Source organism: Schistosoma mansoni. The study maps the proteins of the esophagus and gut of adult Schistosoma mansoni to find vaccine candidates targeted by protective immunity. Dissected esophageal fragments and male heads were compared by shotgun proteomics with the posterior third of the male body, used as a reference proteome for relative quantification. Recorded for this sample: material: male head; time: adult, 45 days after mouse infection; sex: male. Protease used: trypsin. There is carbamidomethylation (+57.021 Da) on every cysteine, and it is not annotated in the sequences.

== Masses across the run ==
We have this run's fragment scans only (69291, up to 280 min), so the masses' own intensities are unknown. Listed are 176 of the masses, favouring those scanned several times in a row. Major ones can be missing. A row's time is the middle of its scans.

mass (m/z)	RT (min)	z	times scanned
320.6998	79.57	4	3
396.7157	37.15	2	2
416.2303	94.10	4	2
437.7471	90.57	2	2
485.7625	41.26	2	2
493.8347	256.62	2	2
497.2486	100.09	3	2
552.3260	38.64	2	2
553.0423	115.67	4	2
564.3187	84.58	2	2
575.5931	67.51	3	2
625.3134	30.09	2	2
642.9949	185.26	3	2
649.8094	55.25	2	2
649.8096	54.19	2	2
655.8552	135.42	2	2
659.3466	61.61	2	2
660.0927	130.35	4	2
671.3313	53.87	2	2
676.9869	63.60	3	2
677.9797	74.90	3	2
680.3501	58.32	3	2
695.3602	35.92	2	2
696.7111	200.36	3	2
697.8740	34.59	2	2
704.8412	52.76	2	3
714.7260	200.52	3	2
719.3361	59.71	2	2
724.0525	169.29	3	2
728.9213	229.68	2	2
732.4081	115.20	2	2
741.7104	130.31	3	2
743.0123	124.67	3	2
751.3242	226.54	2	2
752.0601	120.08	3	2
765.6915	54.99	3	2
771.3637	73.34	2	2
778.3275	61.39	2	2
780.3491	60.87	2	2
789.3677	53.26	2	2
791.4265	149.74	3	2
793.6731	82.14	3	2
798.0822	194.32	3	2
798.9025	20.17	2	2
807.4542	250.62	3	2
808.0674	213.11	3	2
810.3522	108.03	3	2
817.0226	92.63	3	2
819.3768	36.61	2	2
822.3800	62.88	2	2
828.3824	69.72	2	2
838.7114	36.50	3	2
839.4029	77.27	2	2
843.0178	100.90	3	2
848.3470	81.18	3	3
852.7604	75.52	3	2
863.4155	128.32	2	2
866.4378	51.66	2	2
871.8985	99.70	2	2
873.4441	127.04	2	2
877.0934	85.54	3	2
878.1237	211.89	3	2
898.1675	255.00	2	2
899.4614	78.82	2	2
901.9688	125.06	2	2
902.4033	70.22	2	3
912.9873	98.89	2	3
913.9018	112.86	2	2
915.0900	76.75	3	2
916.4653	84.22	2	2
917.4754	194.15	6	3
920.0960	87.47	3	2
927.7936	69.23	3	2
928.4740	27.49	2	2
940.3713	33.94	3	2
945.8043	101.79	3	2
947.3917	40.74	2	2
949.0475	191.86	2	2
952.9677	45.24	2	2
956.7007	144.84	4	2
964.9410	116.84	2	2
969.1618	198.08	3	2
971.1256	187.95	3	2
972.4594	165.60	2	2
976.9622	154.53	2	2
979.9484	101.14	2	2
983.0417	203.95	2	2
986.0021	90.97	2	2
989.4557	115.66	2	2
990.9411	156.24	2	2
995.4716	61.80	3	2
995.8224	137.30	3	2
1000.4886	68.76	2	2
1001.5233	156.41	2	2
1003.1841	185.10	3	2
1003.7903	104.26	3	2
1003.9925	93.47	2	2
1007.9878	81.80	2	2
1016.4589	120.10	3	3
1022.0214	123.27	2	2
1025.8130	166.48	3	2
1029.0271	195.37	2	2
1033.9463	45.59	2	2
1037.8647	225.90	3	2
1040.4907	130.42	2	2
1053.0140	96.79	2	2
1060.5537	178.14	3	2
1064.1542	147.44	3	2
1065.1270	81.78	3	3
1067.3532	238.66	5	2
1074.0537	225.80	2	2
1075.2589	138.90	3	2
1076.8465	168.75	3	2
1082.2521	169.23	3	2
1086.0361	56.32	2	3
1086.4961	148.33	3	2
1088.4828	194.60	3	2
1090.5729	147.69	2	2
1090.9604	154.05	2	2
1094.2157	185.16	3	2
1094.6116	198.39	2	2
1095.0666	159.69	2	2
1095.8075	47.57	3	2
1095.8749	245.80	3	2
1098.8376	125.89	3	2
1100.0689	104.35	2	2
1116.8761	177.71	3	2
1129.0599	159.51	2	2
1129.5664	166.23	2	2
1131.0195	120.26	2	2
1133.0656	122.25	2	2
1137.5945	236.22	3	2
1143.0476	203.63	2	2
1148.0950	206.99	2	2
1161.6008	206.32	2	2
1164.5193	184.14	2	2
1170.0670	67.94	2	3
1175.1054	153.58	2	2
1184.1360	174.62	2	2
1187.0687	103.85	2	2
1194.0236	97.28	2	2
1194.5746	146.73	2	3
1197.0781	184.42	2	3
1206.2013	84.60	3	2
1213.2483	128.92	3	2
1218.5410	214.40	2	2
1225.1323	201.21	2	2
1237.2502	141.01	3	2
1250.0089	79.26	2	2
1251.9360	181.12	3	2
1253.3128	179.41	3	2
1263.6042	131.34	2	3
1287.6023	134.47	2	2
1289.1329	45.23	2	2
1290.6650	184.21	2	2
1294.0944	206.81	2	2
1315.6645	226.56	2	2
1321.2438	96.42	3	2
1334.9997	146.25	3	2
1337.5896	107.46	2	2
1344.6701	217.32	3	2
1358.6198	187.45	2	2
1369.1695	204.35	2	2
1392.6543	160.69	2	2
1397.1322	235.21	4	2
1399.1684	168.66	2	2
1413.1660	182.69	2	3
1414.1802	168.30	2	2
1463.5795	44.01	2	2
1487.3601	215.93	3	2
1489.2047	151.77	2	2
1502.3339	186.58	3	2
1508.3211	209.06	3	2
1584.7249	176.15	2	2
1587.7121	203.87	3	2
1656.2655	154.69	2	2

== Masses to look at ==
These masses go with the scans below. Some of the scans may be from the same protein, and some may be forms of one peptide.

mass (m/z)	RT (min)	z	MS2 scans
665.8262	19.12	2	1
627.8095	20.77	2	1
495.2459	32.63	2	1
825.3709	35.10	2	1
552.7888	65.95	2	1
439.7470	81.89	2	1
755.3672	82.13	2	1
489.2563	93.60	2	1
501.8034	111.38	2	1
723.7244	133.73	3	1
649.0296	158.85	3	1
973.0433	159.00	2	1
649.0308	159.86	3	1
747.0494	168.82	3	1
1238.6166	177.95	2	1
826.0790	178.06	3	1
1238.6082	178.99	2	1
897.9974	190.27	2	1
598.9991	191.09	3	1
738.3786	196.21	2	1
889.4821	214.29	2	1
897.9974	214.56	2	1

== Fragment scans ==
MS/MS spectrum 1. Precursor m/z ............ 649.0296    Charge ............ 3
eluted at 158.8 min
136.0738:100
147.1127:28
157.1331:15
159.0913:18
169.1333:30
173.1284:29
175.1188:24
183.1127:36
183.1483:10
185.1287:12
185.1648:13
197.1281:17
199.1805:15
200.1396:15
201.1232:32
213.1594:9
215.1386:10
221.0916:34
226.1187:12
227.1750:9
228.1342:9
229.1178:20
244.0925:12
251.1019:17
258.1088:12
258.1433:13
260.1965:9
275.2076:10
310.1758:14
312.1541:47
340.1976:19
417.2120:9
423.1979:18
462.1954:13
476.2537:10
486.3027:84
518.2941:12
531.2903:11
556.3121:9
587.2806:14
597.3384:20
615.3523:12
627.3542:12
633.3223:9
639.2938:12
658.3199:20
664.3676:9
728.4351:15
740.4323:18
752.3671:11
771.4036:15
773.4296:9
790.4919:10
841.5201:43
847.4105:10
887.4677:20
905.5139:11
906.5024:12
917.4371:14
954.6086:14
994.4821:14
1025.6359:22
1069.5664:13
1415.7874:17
Leading candidate: YGLPVDFQAILLEPNKK (99%)
From: V-type proton ATPase subunit C (A0A3Q0KVA0)
Labelled peaks:
| m/z | ion |
|---|---|
| 136.0738 | Y immonium |
| 486.3027 | y4 |
| 312.1541 | PVD internal |
| 841.5201 | y7 |
| 221.0916 | b2 |
| 147.1127 | y1 |
| 1025.6359 | y9 |
| 597.3384 | y5-H2O |
| 658.3199 | PVDFQA internal |
| 340.1976 | PNK internal |
| 1415.7874 | y12 |
| 728.4351 | y6 |
| 587.2806 | PVDFQ internal |
| 954.6086 | y8 |
| 462.1954 | DFQA internal |
| 615.3523 | y5 |
| 275.2076 | y2 |

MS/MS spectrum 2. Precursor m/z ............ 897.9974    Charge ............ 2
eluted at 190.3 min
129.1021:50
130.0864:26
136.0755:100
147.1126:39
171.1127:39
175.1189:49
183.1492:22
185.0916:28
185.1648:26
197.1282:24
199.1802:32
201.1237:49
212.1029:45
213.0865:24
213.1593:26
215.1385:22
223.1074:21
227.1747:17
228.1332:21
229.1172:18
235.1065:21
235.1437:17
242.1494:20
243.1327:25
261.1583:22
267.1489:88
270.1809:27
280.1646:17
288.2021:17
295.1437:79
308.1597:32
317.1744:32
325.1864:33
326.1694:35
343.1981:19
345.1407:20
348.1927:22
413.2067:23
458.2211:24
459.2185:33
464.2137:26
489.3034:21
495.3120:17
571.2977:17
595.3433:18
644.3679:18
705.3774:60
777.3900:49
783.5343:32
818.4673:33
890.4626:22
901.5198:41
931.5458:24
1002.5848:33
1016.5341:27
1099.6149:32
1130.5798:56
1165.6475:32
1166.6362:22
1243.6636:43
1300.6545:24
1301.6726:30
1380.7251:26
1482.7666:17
Leading candidate: QTLSSLYAIISEQLTK (99%)
From: V-type proton ATPase subunit C (A0A3Q0KVA0)
Labelled peaks:
| m/z | ion |
|---|---|
| 136.0755 | Y immonium |
| 705.3774 | y6 |
| 129.1021 | y1-H2O |
| 212.1029 | b2-H2O |
| 147.1126 | y1 |
| 326.1694 | b3-NH3 |
| 818.4673 | y7 |
| 1002.5848 | y9 |
| 325.1864 | b3-H2O |
| 1165.6475 | y10 |
| 130.0864 | y1-NH3 |
| 931.5458 | y8 |
| 213.0865 | b2-NH3 |
| 413.2067 | b4-NH3 |
| 348.1927 | LYA internal |
| 489.3034 | y4 |
| 345.1407 | SEQ internal |
| 343.1981 | b3 |

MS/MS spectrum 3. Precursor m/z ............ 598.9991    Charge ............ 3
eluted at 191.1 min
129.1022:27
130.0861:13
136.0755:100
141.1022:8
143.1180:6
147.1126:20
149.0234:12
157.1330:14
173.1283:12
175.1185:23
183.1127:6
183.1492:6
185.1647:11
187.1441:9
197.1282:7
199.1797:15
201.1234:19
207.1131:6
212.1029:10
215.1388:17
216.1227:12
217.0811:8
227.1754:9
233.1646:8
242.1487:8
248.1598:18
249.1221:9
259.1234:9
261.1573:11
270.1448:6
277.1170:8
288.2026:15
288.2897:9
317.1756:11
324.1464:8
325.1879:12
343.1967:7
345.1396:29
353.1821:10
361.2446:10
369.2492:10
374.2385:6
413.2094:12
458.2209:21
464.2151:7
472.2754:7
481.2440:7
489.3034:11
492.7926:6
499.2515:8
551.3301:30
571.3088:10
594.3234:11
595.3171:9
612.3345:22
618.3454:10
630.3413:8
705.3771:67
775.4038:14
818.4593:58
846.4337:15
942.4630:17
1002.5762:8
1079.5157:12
The same neutral mass as scan 2, at another charge. The peaks in common include scan 2's b3, y1, y4, y6, y7 and y9.
Leading candidate: QTLSSLYAIISEQLTK (99%)
From: V-type proton ATPase subunit C (A0A3Q0KVA0)
Labelled peaks:
| m/z | ion |
|---|---|
| 136.0755 | Y immonium |
| 705.3771 | y6 |
| 818.4593 | y7 |
| 345.1396 | SEQ internal |
| 129.1022 | y1-H2O |
| 612.3345 | b6-H2O |
| 458.2209 | ISEQ internal |
| 147.1126 | y1 |
| 201.1234 | LS internal |
| 248.1598 | y2 |
| 215.1388 | TL internal |
| 199.1797 | II-CO internal |
| 846.4337 | b8-H2O |
| 775.4038 | b7-H2O |
| 130.0861 | y1-NH3 |
| 173.1283 | LS-CO internal |
| 325.1879 | b3-H2O |
| 489.3034 | y4 |
| 361.2446 | y3 |
| 212.1029 | b2-H2O |
| 618.3454 | y5 |
| 187.1441 | TL-CO internal |
| 227.1754 | II internal |
| 242.1487 | QL internal |
| 217.0811 | SE internal |
| 499.2515 | b5-H2O |
| 1002.5762 | y9 |
| 630.3413 | b6 |
| 343.1967 | b3 |
| 197.1282 | TL-H2O internal |
| 472.2754 | y4-NH3 |
| 183.1127 | LS-H2O internal |
| 492.7926 | y9-H2O++ |

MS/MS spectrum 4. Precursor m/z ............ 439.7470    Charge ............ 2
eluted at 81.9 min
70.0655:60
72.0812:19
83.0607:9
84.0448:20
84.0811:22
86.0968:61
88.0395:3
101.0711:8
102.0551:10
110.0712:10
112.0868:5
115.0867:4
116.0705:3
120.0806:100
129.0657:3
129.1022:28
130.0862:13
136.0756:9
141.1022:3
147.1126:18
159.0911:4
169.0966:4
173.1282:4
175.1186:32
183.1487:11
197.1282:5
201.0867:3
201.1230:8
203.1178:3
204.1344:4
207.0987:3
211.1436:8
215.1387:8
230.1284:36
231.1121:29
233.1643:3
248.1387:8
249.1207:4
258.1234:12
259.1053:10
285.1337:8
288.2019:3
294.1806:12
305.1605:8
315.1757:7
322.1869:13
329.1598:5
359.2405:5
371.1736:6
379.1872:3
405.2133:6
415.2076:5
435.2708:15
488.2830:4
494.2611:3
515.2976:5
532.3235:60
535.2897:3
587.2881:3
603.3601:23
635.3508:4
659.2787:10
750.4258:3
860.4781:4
Leading candidate: QFAPLFR (99%)
From: V-type proton ATPase subunit C (A0A3Q0KVA0)
Labelled peaks:
| m/z | ion |
|---|---|
| 120.0806 | F immonium |
| 86.0968 | L/I immonium |
| 532.3235 | y4 |
| 70.0655 | P immonium |
| 175.1186 | y1 |
| 603.3601 | y5 |
| 84.0448 | Q-NH3 immonium |
| 435.2708 | y3 |
| 322.1869 | y2 |
| 258.1234 | b2-H2O |
| 183.1487 | PL-CO internal |
| 259.1053 | b2-NH3 |
| 305.1605 | y2-NH3 |
| 101.0711 | a1 |
| 248.1387 | a2 |
| 211.1436 | PL internal |
| 112.0868 | R-NH3 immonium |
| 515.2976 | y4-NH3 |
| 329.1598 | b3-H2O |
| 169.0966 | AP internal |
| 141.1022 | AP-CO internal |
| 750.4258 | y6 |

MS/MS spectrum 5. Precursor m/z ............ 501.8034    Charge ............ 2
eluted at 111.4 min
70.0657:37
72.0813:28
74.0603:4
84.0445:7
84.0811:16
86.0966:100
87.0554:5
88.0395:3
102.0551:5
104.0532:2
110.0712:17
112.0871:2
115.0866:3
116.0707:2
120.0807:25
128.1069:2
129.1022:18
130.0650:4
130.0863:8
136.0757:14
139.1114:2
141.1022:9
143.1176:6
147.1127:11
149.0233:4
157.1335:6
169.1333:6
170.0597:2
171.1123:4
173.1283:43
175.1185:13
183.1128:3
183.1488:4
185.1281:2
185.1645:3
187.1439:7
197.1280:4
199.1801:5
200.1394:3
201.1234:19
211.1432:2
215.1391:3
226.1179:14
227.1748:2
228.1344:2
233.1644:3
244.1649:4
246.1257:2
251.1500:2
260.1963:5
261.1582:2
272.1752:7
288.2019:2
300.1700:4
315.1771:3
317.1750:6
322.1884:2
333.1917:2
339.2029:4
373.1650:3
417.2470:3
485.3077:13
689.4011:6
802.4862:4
Leading candidate: SILGFPQIK (99%)
From: Phosphatidylinositol-glycan biosynthesis class S protein (A0A3Q0KUD6)
Labelled peaks:
| m/z | ion |
|---|---|
| 86.0966 | L/I immonium |
| 173.1283 | a2 |
| 70.0657 | P immonium |
| 120.0807 | F immonium |
| 201.1234 | b2 |
| 129.1022 | y1-H2O |
| 84.0811 | K-NH3 immonium |
| 226.1179 | PQ internal |
| 485.3077 | y4 |
| 147.1127 | y1 |
| 130.0863 | y1-NH3 |
| 84.0445 | Q-NH3 immonium |
| 143.1176 | LG-CO internal |
| 689.4011 | y6 |
| 260.1963 | y2 |
| 199.1801 | IL-CO internal |
| 339.2029 | PQI internal |
| 802.4862 | y7 |
| 171.1123 | LG internal |
| 183.1128 | b2-H2O |
| 227.1748 | IL internal |

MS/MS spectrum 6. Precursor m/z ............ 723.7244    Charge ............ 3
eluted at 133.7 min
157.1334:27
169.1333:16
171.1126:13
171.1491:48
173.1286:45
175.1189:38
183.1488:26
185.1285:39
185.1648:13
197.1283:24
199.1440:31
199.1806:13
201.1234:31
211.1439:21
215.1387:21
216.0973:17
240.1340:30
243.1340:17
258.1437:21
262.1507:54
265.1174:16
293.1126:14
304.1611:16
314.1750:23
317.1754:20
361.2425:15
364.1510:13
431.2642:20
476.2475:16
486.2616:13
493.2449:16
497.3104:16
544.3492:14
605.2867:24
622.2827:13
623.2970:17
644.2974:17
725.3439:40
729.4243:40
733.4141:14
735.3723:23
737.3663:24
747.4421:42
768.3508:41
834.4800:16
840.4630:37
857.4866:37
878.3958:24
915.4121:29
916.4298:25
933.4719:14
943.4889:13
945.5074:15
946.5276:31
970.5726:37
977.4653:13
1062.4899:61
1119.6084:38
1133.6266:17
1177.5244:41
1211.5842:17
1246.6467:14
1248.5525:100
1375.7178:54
Leading candidate: HKLEDNLTVN(deam)GLSPAAFLTK (60%)
From: V-type proton ATPase subunit C (A0A3Q0KVA0), if the peptide is right
Labelled peaks:
| m/z | ion |
|---|---|
| 747.4421 | y7 |
| 729.4243 | y7-H2O |
| 1119.6084 | y11 |
| 737.3663 | b6 |
| 834.4800 | y8 |
| 476.2475 | b8++ |
| 361.2425 | y3 |
| 933.4719 | b8-H2O |
| 943.4889 | y18-H2O++ |

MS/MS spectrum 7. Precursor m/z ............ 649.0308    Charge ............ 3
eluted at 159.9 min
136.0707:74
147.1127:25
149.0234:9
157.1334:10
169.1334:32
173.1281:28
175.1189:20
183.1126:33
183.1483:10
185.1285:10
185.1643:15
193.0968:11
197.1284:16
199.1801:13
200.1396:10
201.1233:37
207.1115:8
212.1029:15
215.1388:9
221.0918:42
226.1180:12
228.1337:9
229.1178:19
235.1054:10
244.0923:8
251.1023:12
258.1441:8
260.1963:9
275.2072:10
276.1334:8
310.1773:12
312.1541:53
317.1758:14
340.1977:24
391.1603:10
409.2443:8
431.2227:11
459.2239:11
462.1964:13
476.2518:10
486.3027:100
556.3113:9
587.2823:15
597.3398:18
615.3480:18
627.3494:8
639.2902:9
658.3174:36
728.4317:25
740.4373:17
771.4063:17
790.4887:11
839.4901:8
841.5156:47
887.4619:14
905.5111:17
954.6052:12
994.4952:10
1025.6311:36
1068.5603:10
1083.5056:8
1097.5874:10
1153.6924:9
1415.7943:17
Same precursor as scan 1. Shared peaks include that scan's y2, y4, y5, y6, y7, y8, y9 and y12.
Leading candidate: YGLPVDFQAILLEPNKK (99%)
From: V-type proton ATPase subunit C (A0A3Q0KVA0)
Labelled peaks:
| m/z | ion |
|---|---|
| 486.3027 | y4 |
| 312.1541 | PVD internal |
| 841.5156 | y7 |
| 221.0918 | b2 |
| 658.3174 | PVDFQA internal |
| 1025.6311 | y9 |
| 147.1127 | y1 |
| 728.4317 | y6 |
| 340.1977 | PNK internal |
| 597.3398 | y5-H2O |
| 615.3480 | y5 |
| 1415.7943 | y12 |
| 587.2823 | PVDFQ internal |
| 462.1964 | DFQA internal |
| 954.6052 | y8 |
| 193.0968 | a2 |
| 431.2227 | b4 |
| 459.2239 | PVDF internal |
| 275.2072 | y2 |
| 391.1603 | DFQ internal |
| 1153.6924 | y10 |

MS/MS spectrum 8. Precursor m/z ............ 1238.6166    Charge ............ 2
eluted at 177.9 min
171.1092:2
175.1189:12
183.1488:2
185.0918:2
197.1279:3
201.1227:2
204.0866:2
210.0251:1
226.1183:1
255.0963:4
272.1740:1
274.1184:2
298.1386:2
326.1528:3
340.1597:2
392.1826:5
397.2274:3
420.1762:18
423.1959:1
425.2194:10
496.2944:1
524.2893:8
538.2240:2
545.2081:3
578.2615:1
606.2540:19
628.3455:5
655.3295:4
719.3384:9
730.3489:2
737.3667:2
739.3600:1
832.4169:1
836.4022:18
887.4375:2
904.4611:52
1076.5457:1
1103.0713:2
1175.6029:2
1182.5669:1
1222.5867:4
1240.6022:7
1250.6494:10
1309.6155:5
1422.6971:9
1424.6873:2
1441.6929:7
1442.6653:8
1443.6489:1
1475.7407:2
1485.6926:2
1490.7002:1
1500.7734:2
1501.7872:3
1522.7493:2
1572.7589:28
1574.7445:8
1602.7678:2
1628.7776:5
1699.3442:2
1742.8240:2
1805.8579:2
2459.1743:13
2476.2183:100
Leading candidate: (ac)-TEFWIISVPGERDPNQVYQR (90%)
From: V-type proton ATPase subunit C (A0A3Q0KVA0)
Labelled peaks:
| m/z | ion |
|---|---|
| 2476.2183 | parent |
| 904.4611 | y7 |
| 1572.7589 | b13 |
| 606.2540 | b4 |
| 420.1762 | b3 |
| 175.1189 | y1 |
| 719.3384 | b5 |
| 1441.6929 | y12-NH3 |
| 392.1826 | a3 |
| 255.0963 | b2-H2O |
| 887.4375 | y7-NH3 |
| 340.1597 | PNQ internal |
| 730.3489 | PNQVYQ internal |
| 832.4169 | b6 |
| 578.2615 | a4 |

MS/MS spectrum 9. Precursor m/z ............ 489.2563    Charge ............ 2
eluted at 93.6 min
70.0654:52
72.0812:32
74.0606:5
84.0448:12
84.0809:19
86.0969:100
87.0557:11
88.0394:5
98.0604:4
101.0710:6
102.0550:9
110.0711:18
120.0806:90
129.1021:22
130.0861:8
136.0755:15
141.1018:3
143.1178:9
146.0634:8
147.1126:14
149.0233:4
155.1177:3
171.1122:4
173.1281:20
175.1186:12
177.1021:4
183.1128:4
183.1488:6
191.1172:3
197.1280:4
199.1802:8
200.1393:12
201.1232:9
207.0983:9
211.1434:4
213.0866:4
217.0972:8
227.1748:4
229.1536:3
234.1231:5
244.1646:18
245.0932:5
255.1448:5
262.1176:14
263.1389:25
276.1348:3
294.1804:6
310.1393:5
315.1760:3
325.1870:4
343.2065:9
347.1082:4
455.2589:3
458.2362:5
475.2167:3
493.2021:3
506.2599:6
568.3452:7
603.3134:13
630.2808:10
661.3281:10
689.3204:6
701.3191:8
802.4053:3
Leading candidate: FNIPPDFK (99%)
From: V-type proton ATPase subunit C (A0A3Q0KVA0)
Labelled peaks:
| m/z | ion |
|---|---|
| 86.0969 | L/I immonium |
| 120.0806 | F immonium |
| 70.0654 | P immonium |
| 129.1021 | y1-H2O |
| 84.0809 | K-NH3 immonium |
| 147.1126 | y1 |
| 262.1176 | b2 |
| 603.3134 | y5 |
| 87.0557 | N immonium |
| 130.0861 | y1-NH3 |
| 294.1804 | y2 |
| 506.2599 | y4 |
| 183.1488 | IP-CO internal |
| 88.0394 | D immonium |
| 234.1231 | a2 |
| 310.1393 | PPD internal |
| 245.0932 | b2-NH3 |
| 211.1434 | IP internal |
| 325.1870 | NIP internal |
| 213.0866 | PD internal |

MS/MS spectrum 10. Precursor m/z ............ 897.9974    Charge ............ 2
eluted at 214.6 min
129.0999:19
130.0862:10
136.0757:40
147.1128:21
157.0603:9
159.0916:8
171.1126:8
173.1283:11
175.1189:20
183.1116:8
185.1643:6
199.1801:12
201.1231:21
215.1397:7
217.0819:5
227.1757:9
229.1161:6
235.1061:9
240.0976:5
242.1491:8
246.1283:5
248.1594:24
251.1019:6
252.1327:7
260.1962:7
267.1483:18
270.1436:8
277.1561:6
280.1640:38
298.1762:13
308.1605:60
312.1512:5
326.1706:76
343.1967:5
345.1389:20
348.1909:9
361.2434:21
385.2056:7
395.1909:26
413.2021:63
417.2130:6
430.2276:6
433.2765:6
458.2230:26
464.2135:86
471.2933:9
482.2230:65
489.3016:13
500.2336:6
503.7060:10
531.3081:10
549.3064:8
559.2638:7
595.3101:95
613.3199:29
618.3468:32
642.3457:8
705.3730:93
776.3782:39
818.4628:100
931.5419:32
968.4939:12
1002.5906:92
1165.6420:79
Same precursor as scan 2, but 24 min later. Shared peaks include that scan's b3, y1, y4, y6, y7, y8 and y10.
Leading candidate: QTLSSLYAIISEQLTK (98%)
From: V-type proton ATPase subunit C (A0A3Q0KVA0)
Labelled peaks:
| m/z | ion |
|---|---|
| 818.4628 | y7 |
| 705.3730 | y6 |
| 1165.6420 | y10 |
| 326.1706 | b3-NH3 |
| 413.2021 | b4-NH3 |
| 136.0757 | Y immonium |
| 776.3782 | b7-NH3 |
| 618.3468 | y5 |
| 931.5419 | y8 |
| 613.3199 | b6-NH3 |
| 458.2230 | ISEQ internal |
| 248.1594 | y2 |
| 361.2434 | y3 |
| 201.1231 | LS internal |
| 147.1128 | y1 |
| 345.1389 | SEQ internal |
| 489.3016 | y4 |
| 199.1801 | II-CO internal |
| 173.1283 | LS-CO internal |
| 130.0862 | y1-NH3 |
| 235.1061 | YA internal |
| 348.1909 | LYA internal |
| 471.2933 | y4-H2O |
| 227.1757 | II internal |
| 183.1116 | LS-H2O internal |
| 242.1491 | QL internal |
| 215.1397 | TL internal |
| 277.1561 | LY internal |
| 500.2336 | b5-NH3 |
| 430.2276 | b4 |
| 217.0819 | SE internal |
| 343.1967 | b3 |

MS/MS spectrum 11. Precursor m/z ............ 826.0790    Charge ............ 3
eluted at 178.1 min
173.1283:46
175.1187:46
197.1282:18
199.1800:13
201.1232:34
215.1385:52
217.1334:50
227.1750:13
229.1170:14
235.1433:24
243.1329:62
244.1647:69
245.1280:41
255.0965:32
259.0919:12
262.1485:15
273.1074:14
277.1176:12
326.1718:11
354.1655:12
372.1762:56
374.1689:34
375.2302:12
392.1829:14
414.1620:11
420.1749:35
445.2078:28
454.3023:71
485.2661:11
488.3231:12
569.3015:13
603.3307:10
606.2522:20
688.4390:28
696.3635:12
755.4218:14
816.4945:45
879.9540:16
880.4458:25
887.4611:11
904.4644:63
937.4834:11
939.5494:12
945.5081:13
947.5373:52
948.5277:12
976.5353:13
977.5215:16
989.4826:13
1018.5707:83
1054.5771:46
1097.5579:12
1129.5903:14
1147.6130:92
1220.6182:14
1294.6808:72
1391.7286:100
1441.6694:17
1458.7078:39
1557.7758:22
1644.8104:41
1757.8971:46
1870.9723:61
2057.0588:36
The same neutral mass as scan 8, in a different charge state and at about the same time. Shared peaks include that scan's b3, b4, y1 and y7.
Leading candidate: (ac)-TEFWIISVPGERDPNQVYQR (90%)
From: V-type proton ATPase subunit C (A0A3Q0KVA0)
Labelled peaks:
| m/z | ion |
|---|---|
| 904.4644 | y7 |
| 1870.9723 | y16 |
| 1757.8971 | y15 |
| 175.1187 | y1 |
| 1644.8104 | y14 |
| 1458.7078 | y12 |
| 2057.0588 | y17 |
| 420.1749 | b3 |
| 255.0965 | b2-H2O |
| 1557.7758 | y13 |
| 606.2522 | b4 |
| 1441.6694 | y12-NH3 |
| 273.1074 | b2 |
| 392.1829 | a3 |
| 1097.5579 | b9-H2O |

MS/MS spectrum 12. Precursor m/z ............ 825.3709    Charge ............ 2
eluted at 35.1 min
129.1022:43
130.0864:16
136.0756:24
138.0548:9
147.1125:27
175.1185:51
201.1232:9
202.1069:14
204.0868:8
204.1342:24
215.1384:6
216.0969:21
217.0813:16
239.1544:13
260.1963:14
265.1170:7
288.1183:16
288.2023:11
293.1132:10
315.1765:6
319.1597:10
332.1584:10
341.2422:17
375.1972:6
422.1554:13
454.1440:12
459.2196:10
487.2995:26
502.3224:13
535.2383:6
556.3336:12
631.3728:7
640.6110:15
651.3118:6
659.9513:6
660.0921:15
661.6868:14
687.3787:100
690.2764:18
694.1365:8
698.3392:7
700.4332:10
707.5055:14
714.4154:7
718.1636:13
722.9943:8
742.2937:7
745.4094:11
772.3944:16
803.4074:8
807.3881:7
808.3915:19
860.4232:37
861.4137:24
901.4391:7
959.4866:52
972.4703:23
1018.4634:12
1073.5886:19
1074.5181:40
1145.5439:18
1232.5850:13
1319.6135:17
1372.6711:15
Leading candidate: NTDSSADVGNSDAQLR (99%)
From: RING-type domain-containing protein (A0A3Q0KCS1)
Labelled peaks:
| m/z | ion |
|---|---|
| 959.4866 | y9 |
| 175.1185 | y1 |
| 1074.5181 | y10 |
| 860.4232 | y8 |
| 487.2995 | y4 |
| 216.0969 | b2 |
| 1145.5439 | y11 |
| 1319.6135 | y13 |
| 1232.5850 | y12 |
| 288.2023 | y2 |
| 803.4074 | y7 |
| 651.3118 | y13-H2O++ |

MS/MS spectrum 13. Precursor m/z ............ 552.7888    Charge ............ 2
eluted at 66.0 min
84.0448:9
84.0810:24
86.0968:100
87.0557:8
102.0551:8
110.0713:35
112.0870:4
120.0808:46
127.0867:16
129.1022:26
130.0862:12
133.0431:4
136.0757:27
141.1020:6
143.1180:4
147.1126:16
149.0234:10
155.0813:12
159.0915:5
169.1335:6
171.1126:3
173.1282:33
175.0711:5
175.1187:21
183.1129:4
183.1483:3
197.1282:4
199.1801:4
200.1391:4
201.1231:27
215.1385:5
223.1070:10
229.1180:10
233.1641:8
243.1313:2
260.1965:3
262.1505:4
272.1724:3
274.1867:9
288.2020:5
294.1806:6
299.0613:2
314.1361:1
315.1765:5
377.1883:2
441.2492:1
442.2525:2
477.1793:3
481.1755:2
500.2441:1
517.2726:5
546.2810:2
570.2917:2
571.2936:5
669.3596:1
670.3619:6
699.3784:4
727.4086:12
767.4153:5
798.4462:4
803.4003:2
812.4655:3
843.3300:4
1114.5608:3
Leading candidate: VELNM(ox)IDVR (90%)
From: V-type proton ATPase subunit C (A0A3Q0KVA0)
Labelled peaks:
| m/z | ion |
|---|---|
| 86.0968 | L/I immonium |
| 201.1231 | a2 |
| 175.1187 | y1 |
| 229.1180 | b2 |
| 84.0448 | E-H2O immonium |
| 274.1867 | y2 |
| 87.0557 | N immonium |
| 102.0551 | E immonium |
| 699.3784 | y6-CH4SO |
| 112.0870 | R-NH3 immonium |
| 812.4655 | y7-CH4SO |

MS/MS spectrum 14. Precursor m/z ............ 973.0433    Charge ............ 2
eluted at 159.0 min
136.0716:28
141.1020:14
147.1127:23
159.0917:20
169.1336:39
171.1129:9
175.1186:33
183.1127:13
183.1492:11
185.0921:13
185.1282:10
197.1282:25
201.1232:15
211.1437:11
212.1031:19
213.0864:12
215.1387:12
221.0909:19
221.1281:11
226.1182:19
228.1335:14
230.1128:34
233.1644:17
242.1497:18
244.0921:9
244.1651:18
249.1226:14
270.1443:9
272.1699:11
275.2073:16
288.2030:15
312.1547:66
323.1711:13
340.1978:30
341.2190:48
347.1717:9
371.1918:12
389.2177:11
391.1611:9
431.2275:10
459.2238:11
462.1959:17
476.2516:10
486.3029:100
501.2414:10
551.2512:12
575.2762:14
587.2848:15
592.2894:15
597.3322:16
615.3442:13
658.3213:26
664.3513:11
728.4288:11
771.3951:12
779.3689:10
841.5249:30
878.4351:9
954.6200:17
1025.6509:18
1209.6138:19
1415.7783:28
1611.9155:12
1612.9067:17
Same neutral mass as scan 7, in a different charge state. Shared peaks include scan 7's b2, b4, y1, y2, y4, y5, y6 and y12.
Leading candidate: YGLPVDFQAILLEPNKK (99%)
From: V-type proton ATPase subunit C (A0A3Q0KVA0)
Labelled peaks:
| m/z | ion |
|---|---|
| 486.3029 | y4 |
| 312.1547 | PVD internal |
| 340.1978 | PNK internal |
| 1415.7783 | y12 |
| 658.3213 | PVDFQA internal |
| 147.1127 | y1 |
| 221.0909 | b2 |
| 462.1959 | DFQA internal |
| 1612.9067 | y14 13C |
| 275.2073 | y2 |
| 597.3322 | y5-H2O |
| 587.2848 | PVDFQ internal |
| 615.3442 | y5 |
| 1611.9155 | y14 |
| 728.4288 | y6 |
| 459.2238 | PVDF internal |
| 431.2275 | b4 |
| 391.1611 | DFQ internal |
| 347.1717 | FQA internal |

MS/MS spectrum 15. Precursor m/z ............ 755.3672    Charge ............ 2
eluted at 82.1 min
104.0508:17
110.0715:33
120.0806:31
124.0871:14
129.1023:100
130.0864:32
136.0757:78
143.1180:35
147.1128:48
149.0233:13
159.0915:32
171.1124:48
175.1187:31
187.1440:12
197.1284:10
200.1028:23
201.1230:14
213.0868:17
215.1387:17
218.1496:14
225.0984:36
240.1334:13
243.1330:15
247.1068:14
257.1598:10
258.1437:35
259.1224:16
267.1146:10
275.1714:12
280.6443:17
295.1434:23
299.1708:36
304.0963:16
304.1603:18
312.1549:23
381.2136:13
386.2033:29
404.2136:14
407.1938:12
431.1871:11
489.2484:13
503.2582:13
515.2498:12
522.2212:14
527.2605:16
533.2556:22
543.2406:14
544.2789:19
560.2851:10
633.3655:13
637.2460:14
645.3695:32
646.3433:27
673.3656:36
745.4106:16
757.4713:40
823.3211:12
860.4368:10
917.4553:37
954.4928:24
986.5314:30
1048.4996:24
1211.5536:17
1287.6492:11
Leading candidate: VAQYMGDVLEEQK (99%)
From: V-type proton ATPase subunit C (A0A3Q0KVA0)
Labelled peaks:
| m/z | ion |
|---|---|
| 129.1023 | y1-H2O |
| 136.0757 | Y immonium |
| 147.1128 | y1 |
| 171.1124 | b2 |
| 917.4553 | y8 |
| 299.1708 | b3 |
| 258.1437 | y2-NH3 |
| 143.1180 | a2 |
| 130.0864 | y1-NH3 |
| 386.2033 | y3-H2O |
| 646.3433 | y5 |
| 1048.4996 | y9 |
| 533.2556 | y4 |
| 1211.5536 | y10 |
| 104.0508 | M immonium |
| 745.4106 | y6 |
| 304.0963 | MGD internal |
| 404.2136 | y3 |
| 275.1714 | y2 |
| 515.2498 | y4-H2O |
| 257.1598 | y2-H2O |
| 860.4368 | y7 |

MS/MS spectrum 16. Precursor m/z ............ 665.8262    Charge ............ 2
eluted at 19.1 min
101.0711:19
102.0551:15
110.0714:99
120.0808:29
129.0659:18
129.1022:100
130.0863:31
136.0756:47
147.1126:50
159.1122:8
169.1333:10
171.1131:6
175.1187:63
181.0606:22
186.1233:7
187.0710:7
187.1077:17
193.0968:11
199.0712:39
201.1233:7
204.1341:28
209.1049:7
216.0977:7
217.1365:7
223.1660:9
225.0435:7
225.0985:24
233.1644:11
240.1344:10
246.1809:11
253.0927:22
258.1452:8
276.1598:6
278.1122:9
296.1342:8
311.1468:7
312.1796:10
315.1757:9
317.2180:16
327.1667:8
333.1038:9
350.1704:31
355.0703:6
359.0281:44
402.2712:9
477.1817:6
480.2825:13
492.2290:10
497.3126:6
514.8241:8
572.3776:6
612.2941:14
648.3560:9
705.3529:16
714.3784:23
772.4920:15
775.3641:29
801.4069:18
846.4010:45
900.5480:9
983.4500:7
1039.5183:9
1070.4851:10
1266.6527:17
Leading candidate: IFSHAYYHHR (99%)
From: Mps one binder kinase activator-like 3 (Mob1 homolog 3) (Mob3) (A0A3Q0KK46)
Labelled peaks:
| m/z | ion |
|---|---|
| 110.0714 | H immonium |
| 175.1187 | y1 |
| 136.0756 | Y immonium |
| 846.4010 | y6 |
| 120.0808 | F immonium |
| 775.3641 | y5 |
| 612.2941 | y4 |
| 233.1644 | a2 |
| 312.1796 | y2 |
| 1070.4851 | y8 |
| 492.2290 | y7++ |
| 296.1342 | SHA internal |
| 983.4500 | y7 |

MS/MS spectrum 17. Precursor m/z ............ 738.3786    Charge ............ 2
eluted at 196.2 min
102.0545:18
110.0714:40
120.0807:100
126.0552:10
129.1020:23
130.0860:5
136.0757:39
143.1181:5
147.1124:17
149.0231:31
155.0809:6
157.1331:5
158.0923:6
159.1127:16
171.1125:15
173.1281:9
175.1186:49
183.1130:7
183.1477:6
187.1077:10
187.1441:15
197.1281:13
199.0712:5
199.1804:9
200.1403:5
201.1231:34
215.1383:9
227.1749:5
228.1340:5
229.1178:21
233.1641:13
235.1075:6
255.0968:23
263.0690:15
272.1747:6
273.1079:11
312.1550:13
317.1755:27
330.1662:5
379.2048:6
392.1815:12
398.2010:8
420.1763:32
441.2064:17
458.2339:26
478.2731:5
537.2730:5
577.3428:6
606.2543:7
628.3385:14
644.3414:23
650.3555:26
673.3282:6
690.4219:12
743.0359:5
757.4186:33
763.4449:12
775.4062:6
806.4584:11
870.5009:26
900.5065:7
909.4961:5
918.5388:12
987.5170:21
Compared with scan 11, this peptide measures about 1000.47 Da lighter. The peaks in common include that scan's b2, b3, b4 and y1. Shifted by that mass: that scan's y12 to 458.2339 (y4 here), y14 to 644.3414 (y6 here), y15 to 757.4186 (y7 here), y16 to 870.5009 (y8 here).
Leading candidate: (ac)-TEFWIISVPGER (99%)
From: V-type proton ATPase subunit C (A0A3Q0KVA0)
Labelled peaks:
| m/z | ion |
|---|---|
| 120.0807 | F immonium |
| 175.1186 | y1 |
| 757.4186 | y7 |
| 420.1763 | b3 |
| 458.2339 | y4 |
| 870.5009 | y8 |
| 644.3414 | y6 |
| 255.0968 | b2-H2O |
| 102.0545 | E immonium |
| 441.2064 | y4-NH3 |
| 392.1815 | a3 |
| 273.1079 | b2 |
| 606.2543 | b4 |
| 158.0923 | y1-NH3 |

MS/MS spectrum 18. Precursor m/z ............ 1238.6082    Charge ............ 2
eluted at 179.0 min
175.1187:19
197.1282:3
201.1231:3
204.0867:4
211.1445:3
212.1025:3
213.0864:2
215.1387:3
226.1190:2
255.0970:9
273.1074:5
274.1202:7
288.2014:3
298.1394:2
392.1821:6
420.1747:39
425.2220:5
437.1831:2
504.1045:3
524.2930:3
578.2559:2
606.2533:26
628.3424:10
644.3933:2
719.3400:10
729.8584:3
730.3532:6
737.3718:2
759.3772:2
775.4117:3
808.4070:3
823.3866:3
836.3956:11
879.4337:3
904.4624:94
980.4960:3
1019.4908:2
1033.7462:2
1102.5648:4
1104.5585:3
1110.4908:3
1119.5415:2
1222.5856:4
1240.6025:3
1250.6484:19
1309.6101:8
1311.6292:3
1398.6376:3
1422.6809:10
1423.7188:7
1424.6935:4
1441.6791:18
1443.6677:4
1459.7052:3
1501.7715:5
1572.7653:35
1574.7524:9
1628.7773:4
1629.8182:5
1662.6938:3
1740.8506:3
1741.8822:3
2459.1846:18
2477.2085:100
Same neutral mass as scan 11, at another charge. The peaks in common include that scan's b2, b3, b4, y1 and y7.
Leading candidate: (ac)-TEFWIISVPGERDPNQVYQR (90%)
From: V-type proton ATPase subunit C (A0A3Q0KVA0)
Labelled peaks:
| m/z | ion |
|---|---|
| 904.4624 | y7 |
| 420.1747 | b3 |
| 1572.7653 | b13 |
| 606.2533 | b4 |
| 175.1187 | y1 |
| 1441.6791 | y12-NH3 |
| 719.3400 | b5 |
| 255.0970 | b2-H2O |
| 392.1821 | a3 |
| 730.3532 | PNQVYQ internal |
| 273.1074 | b2 |
| 1102.5648 | y18++ |
| 201.1231 | IS internal |
| 1740.8506 | y15-NH3 |
| 729.8584 | y12++ |
| 197.1282 | VP internal |
| 212.1025 | PN internal |
| 213.0864 | DP internal |
| 1019.4908 | y8 |
| 578.2559 | a4 |

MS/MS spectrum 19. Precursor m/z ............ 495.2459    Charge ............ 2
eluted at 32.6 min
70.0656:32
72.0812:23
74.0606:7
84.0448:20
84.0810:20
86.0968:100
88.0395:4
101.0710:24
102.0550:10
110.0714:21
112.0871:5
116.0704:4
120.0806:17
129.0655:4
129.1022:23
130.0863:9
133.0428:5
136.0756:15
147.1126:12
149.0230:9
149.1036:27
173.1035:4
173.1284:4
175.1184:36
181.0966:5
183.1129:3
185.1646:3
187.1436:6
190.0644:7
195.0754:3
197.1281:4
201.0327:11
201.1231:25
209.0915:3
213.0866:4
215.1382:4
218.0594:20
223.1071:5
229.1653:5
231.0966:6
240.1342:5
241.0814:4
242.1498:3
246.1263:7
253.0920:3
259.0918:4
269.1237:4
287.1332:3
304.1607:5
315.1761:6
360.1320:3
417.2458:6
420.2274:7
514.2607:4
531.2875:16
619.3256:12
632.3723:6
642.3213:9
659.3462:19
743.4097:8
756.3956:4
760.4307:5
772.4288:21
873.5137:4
Leading candidate: GCLQNLER (99%)
From: V-type proton ATPase subunit C (A0A3Q0KVA0)
Labelled peaks:
| m/z | ion |
|---|---|
| 86.0968 | L/I immonium |
| 175.1184 | y1 |
| 101.0710 | Q immonium |
| 772.4288 | y6 |
| 218.0594 | b2 |
| 84.0448 | E-H2O immonium |
| 659.3462 | y5 |
| 531.2875 | y4 |
| 102.0550 | E immonium |
| 642.3213 | y5-NH3 |
| 190.0644 | a2 |
| 417.2458 | y3 |
| 304.1607 | y2 |
| 112.0871 | R-NH3 immonium |
| 133.0428 | C(cam) immonium |
| 514.2607 | y4-NH3 |
| 287.1332 | y2-NH3 |

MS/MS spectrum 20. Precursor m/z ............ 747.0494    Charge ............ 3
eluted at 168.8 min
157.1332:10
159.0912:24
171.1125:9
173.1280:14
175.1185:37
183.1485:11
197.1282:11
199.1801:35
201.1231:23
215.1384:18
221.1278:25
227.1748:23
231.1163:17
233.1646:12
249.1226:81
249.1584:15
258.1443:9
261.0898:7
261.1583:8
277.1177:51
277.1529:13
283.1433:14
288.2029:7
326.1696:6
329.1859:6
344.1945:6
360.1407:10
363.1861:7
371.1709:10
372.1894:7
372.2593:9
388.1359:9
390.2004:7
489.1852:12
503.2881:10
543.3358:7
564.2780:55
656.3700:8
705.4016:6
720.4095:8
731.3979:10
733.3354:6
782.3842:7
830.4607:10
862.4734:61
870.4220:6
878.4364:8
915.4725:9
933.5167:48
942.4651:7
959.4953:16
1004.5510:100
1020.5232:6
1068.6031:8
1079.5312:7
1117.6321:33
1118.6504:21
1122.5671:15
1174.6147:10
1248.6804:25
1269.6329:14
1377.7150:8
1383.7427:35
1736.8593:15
Leading candidate: EFILTEEEMIAAGLKPYER (99%)
From: NADH dehydrogenase [ubiquinone] 1 beta subcomplex subunit 7 (G4LVB0)
Labelled peaks:
| m/z | ion |
|---|---|
| 1004.5510 | y9 |
| 249.1226 | a2 |
| 862.4734 | y7 |
| 564.2780 | y4 |
| 277.1177 | b2 |
| 933.5167 | y8 |
| 175.1185 | y1 |
| 199.1801 | IL-CO internal |
| 1117.6321 | y10 |
| 1248.6804 | y11 |
| 227.1748 | IL internal |
| 215.1384 | LT internal |
| 959.4953 | b17-H2O++ |
| 1736.8593 | y15 |
| 233.1646 | FI-CO internal |
| 489.1852 | TEEE internal |
| 197.1282 | LT-H2O internal |
| 503.2881 | b4 |
| 360.1407 | TEE internal |
| 388.1359 | EEE internal |
| 171.1125 | GL internal |
| 261.1583 | FI internal |
| 1377.7150 | y12 |
| 878.4364 | b16-NH3++ |
| 390.2004 | b3 |
| 261.0898 | EM internal |
| 372.1894 | b3-H2O |

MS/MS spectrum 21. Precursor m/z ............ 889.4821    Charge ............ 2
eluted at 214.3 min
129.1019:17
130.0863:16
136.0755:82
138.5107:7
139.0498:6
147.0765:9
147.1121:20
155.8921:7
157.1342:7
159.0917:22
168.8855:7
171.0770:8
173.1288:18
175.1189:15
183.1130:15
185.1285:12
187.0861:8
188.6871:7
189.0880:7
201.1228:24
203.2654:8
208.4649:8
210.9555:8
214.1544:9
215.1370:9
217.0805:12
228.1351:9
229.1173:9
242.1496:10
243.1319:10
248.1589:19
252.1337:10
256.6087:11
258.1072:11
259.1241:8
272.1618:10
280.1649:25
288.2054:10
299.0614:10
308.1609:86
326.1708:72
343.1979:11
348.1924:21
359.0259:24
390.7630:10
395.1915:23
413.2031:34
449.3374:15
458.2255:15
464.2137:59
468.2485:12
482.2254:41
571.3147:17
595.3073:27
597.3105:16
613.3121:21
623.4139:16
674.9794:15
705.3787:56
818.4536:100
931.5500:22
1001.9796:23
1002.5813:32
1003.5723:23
Compared with scan 3, this peptide measures about 17.03 Da lighter. The peaks in common include that scan's y1, y2, y6, y7 and y9. Moved by the same mass: scan 3's b3 to 326.1708, b6 to 613.3121.
Leading candidate: (pyro)-QTLSSLYAIISEQLTK (99%)
From: V-type proton ATPase subunit C (A0A3Q0KVA0)
Labelled peaks:
| m/z | ion |
|---|---|
| 818.4536 | y7 |
| 308.1609 | b3-H2O |
| 136.0755 | Y immonium |
| 326.1708 | b3 |
| 705.3787 | y6 |
| 482.2254 | b5-H2O |
| 413.2031 | b4 |
| 1002.5813 | y9 |
| 595.3073 | b6-H2O |
| 201.1228 | LS internal |
| 395.1915 | b4-H2O |
| 931.5500 | y8 |
| 613.3121 | b6 |
| 348.1924 | LYA internal |
| 147.1121 | y1 |
| 248.1589 | y2 |
| 173.1288 | LS-CO internal |
| 129.1019 | y1-H2O |
| 130.0863 | y1-NH3 |
| 183.1130 | LS-H2O internal |
| 458.2255 | ISEQ internal |
| 217.0805 | SE internal |
| 185.1285 | AI internal |
| 258.1072 | EQ internal |
| 343.1979 | QLT internal |
| 242.1496 | QL internal |
| 214.1544 | QL-CO internal |
| 215.1370 | TL internal |
| 189.0880 | SE-CO internal |
| 157.1342 | AI-CO internal |

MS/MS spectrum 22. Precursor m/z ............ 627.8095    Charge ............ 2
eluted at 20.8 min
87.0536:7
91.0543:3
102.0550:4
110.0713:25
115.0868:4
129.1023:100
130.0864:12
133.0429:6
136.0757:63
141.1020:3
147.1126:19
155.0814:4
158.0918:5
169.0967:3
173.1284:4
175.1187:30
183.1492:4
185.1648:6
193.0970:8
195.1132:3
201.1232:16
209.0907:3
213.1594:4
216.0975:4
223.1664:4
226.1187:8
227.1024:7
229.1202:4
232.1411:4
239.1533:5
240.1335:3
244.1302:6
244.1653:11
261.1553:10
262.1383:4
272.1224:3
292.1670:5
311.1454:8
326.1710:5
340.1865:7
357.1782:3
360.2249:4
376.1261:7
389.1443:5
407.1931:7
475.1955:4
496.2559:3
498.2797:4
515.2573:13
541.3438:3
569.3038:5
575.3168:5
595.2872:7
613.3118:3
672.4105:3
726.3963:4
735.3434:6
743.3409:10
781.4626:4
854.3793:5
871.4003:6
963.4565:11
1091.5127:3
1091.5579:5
Leading candidate: YKDICSQVNK (99%)
From: V-type proton ATPase subunit C (A0A3Q0KVA0)
Labelled peaks:
| m/z | ion |
|---|---|
| 129.1023 | y1-H2O |
| 136.0757 | Y immonium |
| 147.1126 | y1 |
| 130.0864 | y1-NH3 |
| 963.4565 | y8 |
| 261.1553 | y2 |
| 407.1931 | b3 |
| 376.1261 | CSQ internal |
| 735.3434 | y6 |
| 133.0429 | C(cam) immonium |
| 244.1302 | y2-NH3 |
| 292.1670 | b2 |
| 1091.5579 | y9 |
| 575.3168 | y5 |
| 360.2249 | y3 |
| 475.1955 | CSQV internal |

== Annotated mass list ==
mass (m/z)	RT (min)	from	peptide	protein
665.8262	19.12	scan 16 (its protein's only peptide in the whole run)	IFSHAYYHHR	Mps one binder kinase activator-like 3 (Mob1 homolog 3) (Mob3) (A0A3Q0KK46) (rests on one peptide)
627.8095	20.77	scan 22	YKDICSQVNK	V-type proton ATPase subunit C (A0A3Q0KVA0)
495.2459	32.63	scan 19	GCLQNLER	V-type proton ATPase subunit C (A0A3Q0KVA0)
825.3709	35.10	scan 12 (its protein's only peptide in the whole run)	NTDSSADVGNSDAQLR	RING-type domain-containing protein (A0A3Q0KCS1) (rests on one peptide)
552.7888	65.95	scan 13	VELNM(ox)IDVR	V-type proton ATPase subunit C (A0A3Q0KVA0)
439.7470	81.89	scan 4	QFAPLFR	V-type proton ATPase subunit C (A0A3Q0KVA0)
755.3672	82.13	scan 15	VAQYMGDVLEEQK	V-type proton ATPase subunit C (A0A3Q0KVA0)
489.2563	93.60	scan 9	FNIPPDFK	V-type proton ATPase subunit C (A0A3Q0KVA0)
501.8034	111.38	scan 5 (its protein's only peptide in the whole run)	SILGFPQIK	Phosphatidylinositol-glycan biosynthesis class S protein (A0A3Q0KUD6) (rests on one peptide)
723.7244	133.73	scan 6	HKLEDNLTVN(deam)GLSPAAFLTK (uncertain)	V-type proton ATPase subunit C (A0A3Q0KVA0), if the peptide is right
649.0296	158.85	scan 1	YGLPVDFQAILLEPNKK	V-type proton ATPase subunit C (A0A3Q0KVA0)
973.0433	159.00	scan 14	YGLPVDFQAILLEPNKK	V-type proton ATPase subunit C (A0A3Q0KVA0)
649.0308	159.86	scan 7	YGLPVDFQAILLEPNKK	V-type proton ATPase subunit C (A0A3Q0KVA0)
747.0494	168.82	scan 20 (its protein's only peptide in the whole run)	EFILTEEEMIAAGLKPYER	NADH dehydrogenase [ubiquinone] 1 beta subcomplex subunit 7 (G4LVB0) (rests on one peptide)
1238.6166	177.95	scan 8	(ac)-TEFWIISVPGERDPNQVYQR	V-type proton ATPase subunit C (A0A3Q0KVA0)
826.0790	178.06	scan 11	(ac)-TEFWIISVPGERDPNQVYQR	V-type proton ATPase subunit C (A0A3Q0KVA0)
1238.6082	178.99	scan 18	(ac)-TEFWIISVPGERDPNQVYQR	V-type proton ATPase subunit C (A0A3Q0KVA0)
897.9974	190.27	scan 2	QTLSSLYAIISEQLTK	V-type proton ATPase subunit C (A0A3Q0KVA0)
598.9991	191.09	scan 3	QTLSSLYAIISEQLTK	V-type proton ATPase subunit C (A0A3Q0KVA0)
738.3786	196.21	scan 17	(ac)-TEFWIISVPGER	V-type proton ATPase subunit C (A0A3Q0KVA0)
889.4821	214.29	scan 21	(pyro)-QTLSSLYAIISEQLTK	V-type proton ATPase subunit C (A0A3Q0KVA0)
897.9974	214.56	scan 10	QTLSSLYAIISEQLTK	V-type proton ATPase subunit C (A0A3Q0KVA0)

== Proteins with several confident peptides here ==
- Scans 1, 2, 3, 4, 7, 8, 9, 10, 11, 13, 14, 15, 17, 18, 19, 21 and 22: 10 peptides of V-type proton ATPase subunit C (A0A3Q0KVA0). These scans cover residues 2-21, 29-46, 74-86, 118-133, 150-157, 277-283, 312-328 and 376-384 of its 384 residues. Scan 6 may belong here too.